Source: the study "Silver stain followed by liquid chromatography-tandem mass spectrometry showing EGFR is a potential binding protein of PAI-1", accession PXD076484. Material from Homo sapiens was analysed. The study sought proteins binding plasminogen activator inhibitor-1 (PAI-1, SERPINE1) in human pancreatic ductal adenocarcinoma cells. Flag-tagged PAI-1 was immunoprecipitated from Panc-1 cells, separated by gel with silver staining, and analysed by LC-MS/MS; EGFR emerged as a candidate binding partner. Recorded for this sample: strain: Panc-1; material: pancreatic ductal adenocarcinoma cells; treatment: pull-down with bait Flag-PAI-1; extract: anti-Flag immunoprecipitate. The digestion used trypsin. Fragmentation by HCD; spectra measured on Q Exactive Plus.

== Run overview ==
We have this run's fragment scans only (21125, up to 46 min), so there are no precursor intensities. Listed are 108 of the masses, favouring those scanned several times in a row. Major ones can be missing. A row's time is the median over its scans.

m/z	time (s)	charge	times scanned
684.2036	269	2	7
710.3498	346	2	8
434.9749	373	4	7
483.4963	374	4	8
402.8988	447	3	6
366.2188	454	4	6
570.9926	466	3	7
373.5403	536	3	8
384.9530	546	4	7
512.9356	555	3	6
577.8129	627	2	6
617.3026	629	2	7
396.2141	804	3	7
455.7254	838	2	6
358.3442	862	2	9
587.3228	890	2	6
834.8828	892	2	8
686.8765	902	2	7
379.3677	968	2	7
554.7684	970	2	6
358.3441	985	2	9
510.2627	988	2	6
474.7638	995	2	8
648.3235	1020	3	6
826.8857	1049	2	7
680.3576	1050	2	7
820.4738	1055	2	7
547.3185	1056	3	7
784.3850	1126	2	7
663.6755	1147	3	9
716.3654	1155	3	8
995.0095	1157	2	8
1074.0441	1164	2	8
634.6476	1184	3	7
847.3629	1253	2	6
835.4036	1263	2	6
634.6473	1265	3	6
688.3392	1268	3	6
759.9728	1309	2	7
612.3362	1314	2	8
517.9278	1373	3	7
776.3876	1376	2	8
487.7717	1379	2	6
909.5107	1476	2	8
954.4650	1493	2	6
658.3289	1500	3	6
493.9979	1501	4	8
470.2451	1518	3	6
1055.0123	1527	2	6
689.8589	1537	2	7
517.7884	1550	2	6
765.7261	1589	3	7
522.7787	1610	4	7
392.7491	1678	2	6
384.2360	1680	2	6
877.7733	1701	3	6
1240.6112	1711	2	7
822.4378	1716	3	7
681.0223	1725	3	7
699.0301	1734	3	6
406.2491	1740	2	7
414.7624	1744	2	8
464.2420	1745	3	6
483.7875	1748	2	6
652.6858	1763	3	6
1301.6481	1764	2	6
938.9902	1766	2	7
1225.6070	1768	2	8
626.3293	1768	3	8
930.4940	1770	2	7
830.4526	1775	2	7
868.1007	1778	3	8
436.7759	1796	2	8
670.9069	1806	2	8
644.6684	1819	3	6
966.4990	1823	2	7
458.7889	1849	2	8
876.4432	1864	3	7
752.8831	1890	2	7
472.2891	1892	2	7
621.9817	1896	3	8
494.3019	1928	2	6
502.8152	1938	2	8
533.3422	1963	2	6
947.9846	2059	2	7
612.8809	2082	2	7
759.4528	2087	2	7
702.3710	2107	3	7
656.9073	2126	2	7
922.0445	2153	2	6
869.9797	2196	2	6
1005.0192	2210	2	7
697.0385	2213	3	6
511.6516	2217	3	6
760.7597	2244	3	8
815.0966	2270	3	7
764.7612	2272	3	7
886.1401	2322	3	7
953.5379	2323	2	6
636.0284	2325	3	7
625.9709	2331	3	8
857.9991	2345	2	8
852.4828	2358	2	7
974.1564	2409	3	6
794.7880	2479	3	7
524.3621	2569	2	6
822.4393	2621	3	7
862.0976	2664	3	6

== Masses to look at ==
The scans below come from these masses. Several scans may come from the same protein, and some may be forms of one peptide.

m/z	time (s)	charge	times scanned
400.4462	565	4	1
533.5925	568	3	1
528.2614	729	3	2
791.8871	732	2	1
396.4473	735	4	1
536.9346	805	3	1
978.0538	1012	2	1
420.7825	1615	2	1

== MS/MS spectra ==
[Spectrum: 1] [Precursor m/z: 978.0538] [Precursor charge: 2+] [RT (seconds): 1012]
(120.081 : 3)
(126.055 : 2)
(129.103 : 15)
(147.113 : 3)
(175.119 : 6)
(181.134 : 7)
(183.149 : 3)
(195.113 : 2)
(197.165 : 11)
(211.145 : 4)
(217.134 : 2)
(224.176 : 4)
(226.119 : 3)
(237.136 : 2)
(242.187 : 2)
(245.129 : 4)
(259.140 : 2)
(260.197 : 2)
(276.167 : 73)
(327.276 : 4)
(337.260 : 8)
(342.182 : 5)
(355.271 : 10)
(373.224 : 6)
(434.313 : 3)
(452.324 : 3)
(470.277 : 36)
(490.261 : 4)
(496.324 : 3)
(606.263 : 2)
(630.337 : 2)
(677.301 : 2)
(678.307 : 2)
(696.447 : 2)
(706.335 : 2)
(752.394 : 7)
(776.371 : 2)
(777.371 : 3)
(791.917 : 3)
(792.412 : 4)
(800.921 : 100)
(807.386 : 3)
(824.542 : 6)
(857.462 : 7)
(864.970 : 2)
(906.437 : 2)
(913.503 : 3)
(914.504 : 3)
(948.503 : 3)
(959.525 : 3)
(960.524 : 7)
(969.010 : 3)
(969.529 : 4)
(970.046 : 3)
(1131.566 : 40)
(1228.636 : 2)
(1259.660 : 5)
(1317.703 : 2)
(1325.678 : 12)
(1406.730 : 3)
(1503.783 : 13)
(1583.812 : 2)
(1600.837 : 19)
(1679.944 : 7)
Labelled peaks: 175.12 -> y1 +R, 276.17 -> y2 +T, 490.26 -> y4 +VD, 706.34 -> y6 +SE, 807.39 -> y7 +T, 1131.57 -> y10 +PQV, 1259.66 -> y11 +K, 630.34 -> y11 2+, 1406.73 -> y12 +F, 1503.78 -> y13 +P, 752.39 -> y13 2+, 1600.84 -> y14 +P, 800.92 -> y14 2+, 857.46 -> y15 2+ +L, 242.19 -> b2 +KL, 355.27 -> b3 +L, 452.32 -> b4 +P, 696.45 -> b6 +PF, 824.54 -> b7 +K, 1679.94 -> b15, 259.14 -> y2-NH3, 1583.81 -> y14-NH3, 791.92 -> y14-H2O 2+, 792.41 -> y14-NH3 2+, 224.18 -> b2-H2O, 337.26 -> b3-H2O, 434.31 -> b4-H2O, 327.28 -> a3, 183.15 -> int(LP-CO), 195.11 -> int(PP), 211.15 -> int(LP), 217.13 -> int(PF-CO), 226.12 -> int(PQ), 245.13 -> int(PF), 342.18 -> int(PPF), 373.22 -> int(PFK), 470.28 -> int(PPFK), 120.08 -> imm F
Ranking:
1. KLLPPFKPQVTSEVDTR (confidence 99%)
Source protein: RAC-beta serine/threonine-protein kinase (AKT2, P31751)

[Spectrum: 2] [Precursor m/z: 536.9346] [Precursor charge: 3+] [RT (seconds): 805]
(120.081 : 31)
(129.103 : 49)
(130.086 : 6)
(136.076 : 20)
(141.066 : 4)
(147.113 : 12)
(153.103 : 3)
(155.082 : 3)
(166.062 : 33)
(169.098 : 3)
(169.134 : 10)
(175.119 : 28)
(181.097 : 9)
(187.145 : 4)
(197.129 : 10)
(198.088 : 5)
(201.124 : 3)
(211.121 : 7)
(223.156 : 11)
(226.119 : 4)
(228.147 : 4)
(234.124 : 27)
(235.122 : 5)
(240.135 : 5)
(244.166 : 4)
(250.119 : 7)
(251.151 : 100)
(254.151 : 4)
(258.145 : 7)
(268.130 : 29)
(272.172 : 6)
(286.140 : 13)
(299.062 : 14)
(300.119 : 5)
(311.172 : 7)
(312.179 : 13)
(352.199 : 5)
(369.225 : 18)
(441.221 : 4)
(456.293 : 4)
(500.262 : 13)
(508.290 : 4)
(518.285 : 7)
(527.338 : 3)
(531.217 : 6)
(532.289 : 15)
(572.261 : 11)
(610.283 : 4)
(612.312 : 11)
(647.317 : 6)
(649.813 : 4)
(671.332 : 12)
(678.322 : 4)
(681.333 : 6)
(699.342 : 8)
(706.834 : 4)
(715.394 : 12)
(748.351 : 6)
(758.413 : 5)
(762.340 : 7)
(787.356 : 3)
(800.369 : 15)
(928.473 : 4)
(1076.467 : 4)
Labelled peaks: 175.12 -> y1 +R, 312.18 -> y2 +H, 441.22 -> y3 +E, 572.26 -> y4 +M, 671.33 -> y5 +V, 800.37 -> y6 +E, 928.47 -> y7 +K, 500.26 -> y8 2+ +A, 649.81 -> y11 2+ +PSD, 678.32 -> y12 2+ +G, 706.83 -> y13 2+ +G, 197.13 -> b2 +[+26.0157]-LG, 254.15 -> b3 +G, 311.17 -> b4 +G, 610.28 -> b7 +PSD, 169.13 -> a2, 300.12 -> int(PSD)
Ranking:
1. [+26.0157]-LGGGPSDAKEVMEHR (confidence 75%)
2. another sequence or form (confidence 25%)
Source protein: RAC-beta serine/threonine-protein kinase (AKT2, P31751), if the peptide is right

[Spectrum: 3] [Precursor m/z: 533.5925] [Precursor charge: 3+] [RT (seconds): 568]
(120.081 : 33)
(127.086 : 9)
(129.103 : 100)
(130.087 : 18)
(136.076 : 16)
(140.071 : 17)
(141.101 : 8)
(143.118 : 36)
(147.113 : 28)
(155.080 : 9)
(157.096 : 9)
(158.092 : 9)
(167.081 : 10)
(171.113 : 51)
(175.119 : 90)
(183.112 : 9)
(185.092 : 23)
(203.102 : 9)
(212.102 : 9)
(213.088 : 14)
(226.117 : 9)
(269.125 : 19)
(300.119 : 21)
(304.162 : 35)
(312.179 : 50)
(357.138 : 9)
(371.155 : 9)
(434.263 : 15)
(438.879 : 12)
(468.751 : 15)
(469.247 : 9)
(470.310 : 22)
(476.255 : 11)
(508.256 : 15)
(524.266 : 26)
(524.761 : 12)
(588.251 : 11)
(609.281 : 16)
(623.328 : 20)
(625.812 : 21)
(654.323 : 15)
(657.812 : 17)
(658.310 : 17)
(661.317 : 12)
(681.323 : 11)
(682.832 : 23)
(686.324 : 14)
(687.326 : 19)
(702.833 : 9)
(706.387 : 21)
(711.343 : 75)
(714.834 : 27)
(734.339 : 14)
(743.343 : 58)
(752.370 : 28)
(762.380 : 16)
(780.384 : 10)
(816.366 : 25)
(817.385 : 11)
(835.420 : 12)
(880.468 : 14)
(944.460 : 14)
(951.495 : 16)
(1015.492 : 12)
Labelled peaks: 175.12 -> y1 +R, 312.18 -> y2 +H, 588.25 -> y4 +M[+15.9949]E, 687.33 -> y5 +V, 816.37 -> y6 +E, 944.46 -> y7 +K, 1015.49 -> y8 +A, 508.26 -> y8 2+, 609.28 -> y10 2+ +SD, 657.81 -> y11 2+ +P, 686.32 -> y12 2+ +G, 714.83 -> y13 2+ +G, 743.34 -> y14 2+ +G, 171.11 -> b2 +LG, 469.25 -> b6, 158.09 -> y1-NH3, 623.33 -> y5-CH4SO, 752.37 -> y6-CH4SO, 880.47 -> y7-CH4SO, 476.26 -> y8-CH4SO 2+, 625.81 -> y11-CH4SO 2+, 654.32 -> y12-CH4SO 2+, 682.83 -> y13-CH4SO 2+, 711.34 -> y14-CH4SO 2+, 734.34 -> y14-H2O 2+, 143.12 -> a2, 212.10 -> int(GGP), 269.13 -> int(GGGP), 300.12 -> int(PSD), 371.16 -> int(PSDA), 658.31 -> y11 2+ isotope
Ranking:
1. LGGGPSDAKEVM[+15.9949]EHR (confidence 99%)
Source protein: RAC-beta serine/threonine-protein kinase (AKT2, P31751)

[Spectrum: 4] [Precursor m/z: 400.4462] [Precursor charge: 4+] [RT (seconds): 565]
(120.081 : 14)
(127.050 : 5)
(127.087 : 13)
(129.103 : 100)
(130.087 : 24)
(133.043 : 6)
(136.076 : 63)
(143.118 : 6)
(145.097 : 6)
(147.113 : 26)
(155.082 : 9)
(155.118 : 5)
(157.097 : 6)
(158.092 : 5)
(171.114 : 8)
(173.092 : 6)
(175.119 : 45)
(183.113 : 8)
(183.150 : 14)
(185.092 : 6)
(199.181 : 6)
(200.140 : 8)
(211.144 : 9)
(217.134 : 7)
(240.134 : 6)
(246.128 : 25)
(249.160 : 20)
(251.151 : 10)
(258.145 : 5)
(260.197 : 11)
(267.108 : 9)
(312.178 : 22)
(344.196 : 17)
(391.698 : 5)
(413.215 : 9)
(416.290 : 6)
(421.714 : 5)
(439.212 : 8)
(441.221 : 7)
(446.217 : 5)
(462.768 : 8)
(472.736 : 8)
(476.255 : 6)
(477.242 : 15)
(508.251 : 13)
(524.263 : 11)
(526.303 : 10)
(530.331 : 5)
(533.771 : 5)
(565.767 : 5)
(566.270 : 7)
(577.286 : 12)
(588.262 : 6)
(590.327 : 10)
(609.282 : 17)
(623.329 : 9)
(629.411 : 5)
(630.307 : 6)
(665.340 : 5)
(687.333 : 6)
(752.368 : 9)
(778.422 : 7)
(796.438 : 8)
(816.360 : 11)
The same neutral mass as scan 3, in a different charge state and at about the same time. Recurring here: that scan's b2, y1, y2, y4, y5, y6, y8 2+ and y10 2+.
Labelled peaks: 175.12 -> y1 +R, 312.18 -> y2 +H, 441.22 -> y3 +E, 588.26 -> y4 +M[+15.9949], 687.33 -> y5 +V, 816.36 -> y6 +E, 472.74 -> y7 2+ +K, 508.25 -> y8 2+ +A, 565.77 -> y9 2+ +D, 609.28 -> y10 2+ +S, 171.11 -> b2 +LG, 158.09 -> y1-NH3, 524.26 -> y4-CH4SO, 623.33 -> y5-CH4SO, 752.37 -> y6-CH4SO, 476.26 -> y8-CH4SO 2+, 533.77 -> y9-CH4SO 2+, 577.29 -> y10-CH4SO 2+, 143.12 -> a2, 200.14 -> a3, 566.27 -> y9 2+ isotope
Ranking:
1. LGGGPSDAKEVM[+15.9949]EHR (confidence 99%)
Source protein: RAC-beta serine/threonine-protein kinase (AKT2, P31751)

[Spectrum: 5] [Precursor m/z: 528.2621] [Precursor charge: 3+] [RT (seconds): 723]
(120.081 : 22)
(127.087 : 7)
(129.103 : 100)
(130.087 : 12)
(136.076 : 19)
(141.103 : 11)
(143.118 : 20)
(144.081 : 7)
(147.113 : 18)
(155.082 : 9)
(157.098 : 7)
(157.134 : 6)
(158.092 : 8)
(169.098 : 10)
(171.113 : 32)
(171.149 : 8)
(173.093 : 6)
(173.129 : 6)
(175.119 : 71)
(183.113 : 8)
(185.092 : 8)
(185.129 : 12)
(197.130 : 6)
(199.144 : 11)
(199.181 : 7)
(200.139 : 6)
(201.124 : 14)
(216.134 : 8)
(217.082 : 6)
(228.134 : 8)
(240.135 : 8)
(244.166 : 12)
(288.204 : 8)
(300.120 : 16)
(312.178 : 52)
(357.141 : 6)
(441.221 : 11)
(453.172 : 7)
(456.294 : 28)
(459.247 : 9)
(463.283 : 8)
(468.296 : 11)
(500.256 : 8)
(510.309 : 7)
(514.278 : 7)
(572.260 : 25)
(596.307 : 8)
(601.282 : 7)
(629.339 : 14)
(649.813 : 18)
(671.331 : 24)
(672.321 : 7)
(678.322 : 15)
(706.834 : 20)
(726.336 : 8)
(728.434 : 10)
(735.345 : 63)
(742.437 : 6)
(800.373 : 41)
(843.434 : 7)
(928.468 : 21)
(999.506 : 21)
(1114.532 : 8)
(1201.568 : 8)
Against scan 3, this peptide measures about 15.99 Da lighter. Shared peaks include that scan's b2, y1 and y2. Shifted by that mass: that scan's y4 to 572.26, y5 to 671.33, y6 to 800.37, y7 to 928.47, y8 to 999.51.
Labelled peaks: 175.12 -> y1 +R, 312.18 -> y2 +H, 441.22 -> y3 +E, 572.26 -> y4 +M, 671.33 -> y5 +V, 800.37 -> y6 +E, 928.47 -> y7 +K, 999.51 -> y8 +A, 500.26 -> y8 2+, 1114.53 -> y9 +D, 1201.57 -> y10 +S, 601.28 -> y10 2+, 649.81 -> y11 2+ +P, 678.32 -> y12 2+ +G, 706.83 -> y13 2+ +G, 735.35 -> y14 2+ +G, 171.11 -> b2 +LG, 228.13 -> b3 +G, 158.09 -> y1-NH3, 726.34 -> y14-H2O 2+, 143.12 -> a2, 200.14 -> a3, 127.09 -> int(GP-CO), 155.08 -> int(GP), 157.10 -> int(PS-CO), 185.09 -> int(PS), 300.12 -> int(PSD), 357.14 -> int(GPSD)
Ranking:
1. LGGGPSDAKEVMEHR (confidence 99%)
Source protein: RAC-beta serine/threonine-protein kinase (AKT2, P31751)

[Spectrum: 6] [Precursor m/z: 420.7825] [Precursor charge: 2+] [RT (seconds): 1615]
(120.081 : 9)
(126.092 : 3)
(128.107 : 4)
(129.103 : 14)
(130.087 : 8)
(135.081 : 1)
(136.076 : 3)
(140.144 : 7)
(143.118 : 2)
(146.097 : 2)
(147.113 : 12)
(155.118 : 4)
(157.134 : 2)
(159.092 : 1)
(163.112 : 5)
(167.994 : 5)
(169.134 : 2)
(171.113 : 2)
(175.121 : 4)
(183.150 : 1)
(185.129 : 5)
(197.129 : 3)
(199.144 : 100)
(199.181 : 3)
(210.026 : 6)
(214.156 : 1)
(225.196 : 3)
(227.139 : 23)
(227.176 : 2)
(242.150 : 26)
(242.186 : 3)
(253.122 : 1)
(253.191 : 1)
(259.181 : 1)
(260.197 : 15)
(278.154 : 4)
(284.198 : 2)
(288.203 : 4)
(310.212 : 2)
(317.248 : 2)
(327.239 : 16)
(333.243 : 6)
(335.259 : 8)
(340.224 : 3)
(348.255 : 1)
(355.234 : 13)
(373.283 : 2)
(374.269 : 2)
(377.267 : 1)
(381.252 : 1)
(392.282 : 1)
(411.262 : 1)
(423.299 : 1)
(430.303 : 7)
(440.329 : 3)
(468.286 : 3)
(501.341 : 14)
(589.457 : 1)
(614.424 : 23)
Labelled peaks: 147.11 -> y1 +K, 260.20 -> y2 +L, 373.28 -> y3 +L, 430.30 -> y4 +G, 501.34 -> y5 +A, 614.42 -> y6 +L, 227.14 -> b2 +[+26.0157]-SL, 340.22 -> b3 +L, 411.26 -> b4 +A, 468.29 -> b5 +G, 129.10 -> y1-H2O, 130.09 -> y1-NH3, 242.19 -> y2-H2O, 199.14 -> a2, 143.12 -> int(GL-CO), 157.13 -> int(LA-CO), 171.11 -> int(GL), 185.13 -> int(LA), 199.18 -> int(LL-CO), 227.18 -> int(LL), 242.15 -> int(LAG), 284.20 -> int(GLL), 355.23 -> int(LLAG)
Ranking:
1. [+26.0157]-SLLAGLLK (confidence 80%)
2. another sequence or form (confidence 20%)
Source protein: RAC-beta serine/threonine-protein kinase (AKT2, P31751), if the peptide is right

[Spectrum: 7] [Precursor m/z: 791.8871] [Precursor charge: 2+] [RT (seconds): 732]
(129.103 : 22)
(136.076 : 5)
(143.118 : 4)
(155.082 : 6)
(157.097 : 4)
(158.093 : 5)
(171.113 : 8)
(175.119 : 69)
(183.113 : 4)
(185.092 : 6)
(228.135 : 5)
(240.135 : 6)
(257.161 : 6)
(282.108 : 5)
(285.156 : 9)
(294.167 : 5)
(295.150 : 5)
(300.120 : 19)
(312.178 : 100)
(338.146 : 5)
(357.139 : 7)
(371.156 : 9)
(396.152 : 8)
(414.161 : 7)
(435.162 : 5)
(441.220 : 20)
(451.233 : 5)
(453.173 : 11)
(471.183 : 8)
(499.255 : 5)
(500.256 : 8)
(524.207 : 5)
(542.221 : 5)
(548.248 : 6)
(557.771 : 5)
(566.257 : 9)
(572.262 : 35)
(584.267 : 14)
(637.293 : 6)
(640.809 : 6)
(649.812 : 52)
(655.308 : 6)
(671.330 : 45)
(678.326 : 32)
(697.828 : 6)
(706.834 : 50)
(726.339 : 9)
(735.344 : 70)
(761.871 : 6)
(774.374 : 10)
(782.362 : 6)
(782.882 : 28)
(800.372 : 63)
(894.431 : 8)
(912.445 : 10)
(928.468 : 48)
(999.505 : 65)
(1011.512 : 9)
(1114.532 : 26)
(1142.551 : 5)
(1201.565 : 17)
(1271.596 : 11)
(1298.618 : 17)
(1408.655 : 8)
Same neutral mass as scan 5, in a different charge state and at about the same time. Recurring here: that scan's y8, y8 2+, y9, y10, y11 2+, y12 2+, y13 2+ and y14 2+.
Labelled peaks: 175.12 -> y1 +R, 312.18 -> y2 +H, 441.22 -> y3 +E, 572.26 -> y4 +M, 671.33 -> y5 +V, 800.37 -> y6 +E, 928.47 -> y7 +K, 999.51 -> y8 +A, 500.26 -> y8 2+, 1114.53 -> y9 +D, 557.77 -> y9 2+, 1201.57 -> y10 +S, 1298.62 -> y11 +P, 649.81 -> y11 2+, 678.33 -> y12 2+ +G, 706.83 -> y13 2+ +G, 735.34 -> y14 2+ +G, 171.11 -> b2 +LG, 228.14 -> b3 +G, 285.16 -> b4 +G, 584.27 -> b7 +PSD, 655.31 -> b8 +A, 912.45 -> b10 +KE, 1011.51 -> b11 +V, 1142.55 -> b12 +M, 1271.60 -> b13 +E, 1408.66 -> b14 +H, 158.09 -> y1-NH3, 294.17 -> y2-H2O, 295.15 -> y2-NH3, 782.36 -> y6-H2O, 640.81 -> y11-H2O 2+, 697.83 -> y13-H2O 2+, 726.34 -> y14-H2O 2+, 451.23 -> b6-H2O, 566.26 -> b7-H2O, 637.29 -> b8-H2O, 894.43 -> b10-H2O, 143.12 -> a2, 257.16 -> a4, 782.88 -> precursor-H2O 2+, 155.08 -> int(GP), 157.10 -> int(PS-CO), 185.09 -> int(PS), 282.11 -> int(PSD-H2O), 300.12 -> int(PSD), 357.14 -> int(GPSD), 371.16 -> int(PSDA), 499.26 -> int(PSDAK)
Ranking:
1. LGGGPSDAKEVMEHR (confidence 99%)
Source protein: RAC-beta serine/threonine-protein kinase (AKT2, P31751)

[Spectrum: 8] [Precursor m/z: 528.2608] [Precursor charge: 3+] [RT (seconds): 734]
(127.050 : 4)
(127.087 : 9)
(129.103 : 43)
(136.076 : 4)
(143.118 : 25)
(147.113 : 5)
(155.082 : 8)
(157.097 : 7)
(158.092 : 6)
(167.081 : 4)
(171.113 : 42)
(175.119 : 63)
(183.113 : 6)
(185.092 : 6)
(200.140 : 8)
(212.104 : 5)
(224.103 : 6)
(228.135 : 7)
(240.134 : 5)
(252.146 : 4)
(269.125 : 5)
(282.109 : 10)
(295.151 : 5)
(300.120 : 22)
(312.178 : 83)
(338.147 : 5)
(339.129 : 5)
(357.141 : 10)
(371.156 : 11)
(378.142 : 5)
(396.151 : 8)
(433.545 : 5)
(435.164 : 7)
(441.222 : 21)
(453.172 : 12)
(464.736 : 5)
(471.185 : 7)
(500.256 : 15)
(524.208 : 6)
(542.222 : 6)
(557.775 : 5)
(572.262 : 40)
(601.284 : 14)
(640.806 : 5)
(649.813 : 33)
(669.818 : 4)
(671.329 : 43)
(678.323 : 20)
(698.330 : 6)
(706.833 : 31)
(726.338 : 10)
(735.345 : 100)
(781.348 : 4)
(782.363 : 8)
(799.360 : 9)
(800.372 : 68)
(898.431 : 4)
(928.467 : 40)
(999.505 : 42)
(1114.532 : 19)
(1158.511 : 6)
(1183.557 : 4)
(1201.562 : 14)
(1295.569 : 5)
The same neutral mass as scan 7, at another charge and at about the same time. The peaks in common include that scan's y8 2+, y9, y9 2+, y10, y11 2+, y12 2+, y13 2+ and y14 2+.
Labelled peaks: 175.12 -> y1 +R, 312.18 -> y2 +H, 441.22 -> y3 +E, 572.26 -> y4 +M, 671.33 -> y5 +V, 800.37 -> y6 +E, 928.47 -> y7 +K, 464.74 -> y7 2+, 999.51 -> y8 +A, 500.26 -> y8 2+, 1114.53 -> y9 +D, 557.78 -> y9 2+, 1201.56 -> y10 +S, 601.28 -> y10 2+, 649.81 -> y11 2+ +P, 678.32 -> y12 2+ +G, 706.83 -> y13 2+ +G, 735.35 -> y14 2+ +G, 171.11 -> b2 +LG, 228.14 -> b3 +G, 158.09 -> y1-NH3, 295.15 -> y2-NH3, 782.36 -> y6-H2O, 1183.56 -> y10-H2O, 640.81 -> y11-H2O 2+, 726.34 -> y14-H2O 2+, 143.12 -> a2, 200.14 -> a3, 127.09 -> int(GP-CO), 155.08 -> int(GP), 157.10 -> int(PS-CO), 167.08 -> int(PS-H2O), 185.09 -> int(PS), 212.10 -> int(GGP), 269.13 -> int(GGGP), 282.11 -> int(PSD-H2O), 300.12 -> int(PSD), 357.14 -> int(GPSD), 371.16 -> int(PSDA)
Ranking:
1. LGGGPSDAKEVMEHR (confidence 99%)
Source protein: RAC-beta serine/threonine-protein kinase (AKT2, P31751)

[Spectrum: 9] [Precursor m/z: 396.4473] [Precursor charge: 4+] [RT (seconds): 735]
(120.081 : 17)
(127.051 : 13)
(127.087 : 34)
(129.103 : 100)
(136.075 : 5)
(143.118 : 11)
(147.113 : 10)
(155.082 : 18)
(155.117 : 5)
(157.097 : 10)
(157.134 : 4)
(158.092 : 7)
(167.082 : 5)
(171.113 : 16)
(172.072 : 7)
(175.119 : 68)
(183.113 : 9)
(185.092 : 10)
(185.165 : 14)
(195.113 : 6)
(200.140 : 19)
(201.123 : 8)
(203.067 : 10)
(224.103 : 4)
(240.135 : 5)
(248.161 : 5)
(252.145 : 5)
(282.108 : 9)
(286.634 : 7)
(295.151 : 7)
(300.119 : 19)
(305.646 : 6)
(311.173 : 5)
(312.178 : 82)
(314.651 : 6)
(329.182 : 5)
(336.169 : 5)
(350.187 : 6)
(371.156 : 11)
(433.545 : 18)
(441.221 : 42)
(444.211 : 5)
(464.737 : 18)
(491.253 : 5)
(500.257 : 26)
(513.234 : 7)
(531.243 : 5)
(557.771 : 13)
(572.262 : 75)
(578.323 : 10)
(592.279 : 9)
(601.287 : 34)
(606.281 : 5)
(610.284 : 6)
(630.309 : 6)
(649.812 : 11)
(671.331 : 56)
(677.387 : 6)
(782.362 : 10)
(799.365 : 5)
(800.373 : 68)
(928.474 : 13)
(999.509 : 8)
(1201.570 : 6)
Same neutral mass as scan 7, at another charge and at about the same time. The peaks in common include that scan's y5, y6, y7, y8, y8 2+, y9 2+, y10 and y11 2+.
Labelled peaks: 175.12 -> y1 +R, 312.18 -> y2 +H, 441.22 -> y3 +E, 572.26 -> y4 +M, 286.63 -> y4 2+, 671.33 -> y5 +V, 336.17 -> y5 2+, 800.37 -> y6 +E, 928.47 -> y7 +K, 464.74 -> y7 2+, 999.51 -> y8 +A, 500.26 -> y8 2+, 557.77 -> y9 2+ +D, 1201.57 -> y10 +S, 601.29 -> y10 2+, 649.81 -> y11 2+ +P, 433.55 -> y11 3+, 171.11 -> b2 +LG, 158.09 -> y1-NH3, 295.15 -> y2-NH3, 782.36 -> y6-H2O, 491.25 -> y8-H2O 2+, 592.28 -> y10-H2O 2+, 143.12 -> a2, 200.14 -> a3, 127.09 -> int(GP-CO), 155.08 -> int(GP), 157.10 -> int(PS-CO), 167.08 -> int(PS-H2O), 172.07 -> int(GGG), 185.09 -> int(PS), 203.07 -> int(SD), 282.11 -> int(PSD-H2O), 300.12 -> int(PSD), 311.17 -> int(AKE-H2O), 329.18 -> int(AKE), 371.16 -> int(PSDA), 444.21 -> int(DAKE)
Ranking:
1. LGGGPSDAKEVMEHR (confidence 99%)
Source protein: RAC-beta serine/threonine-protein kinase (AKT2, P31751)

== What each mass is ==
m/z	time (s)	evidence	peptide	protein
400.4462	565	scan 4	LGGGPSDAKEVM[+15.9949]EHR	AKT2
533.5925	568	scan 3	LGGGPSDAKEVM[+15.9949]EHR	AKT2
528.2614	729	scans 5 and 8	LGGGPSDAKEVMEHR	AKT2
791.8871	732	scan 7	LGGGPSDAKEVMEHR	AKT2
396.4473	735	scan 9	LGGGPSDAKEVMEHR	AKT2
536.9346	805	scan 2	[+26.0157]-LGGGPSDAKEVMEHR (uncertain)	AKT2, if the peptide is right
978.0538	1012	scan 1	KLLPPFKPQVTSEVDTR	AKT2
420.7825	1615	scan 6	[+26.0157]-SLLAGLLK (uncertain)	AKT2, if the peptide is right

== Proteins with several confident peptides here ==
- Scans 1, 3, 4, 5, 7, 8 and 9: 2 peptides of RAC-beta serine/threonine-protein kinase (AKT2, P31751). These scans cover residues 393-407 and 421-437 of its 481 residues. Scans 2 and 6 may belong here too.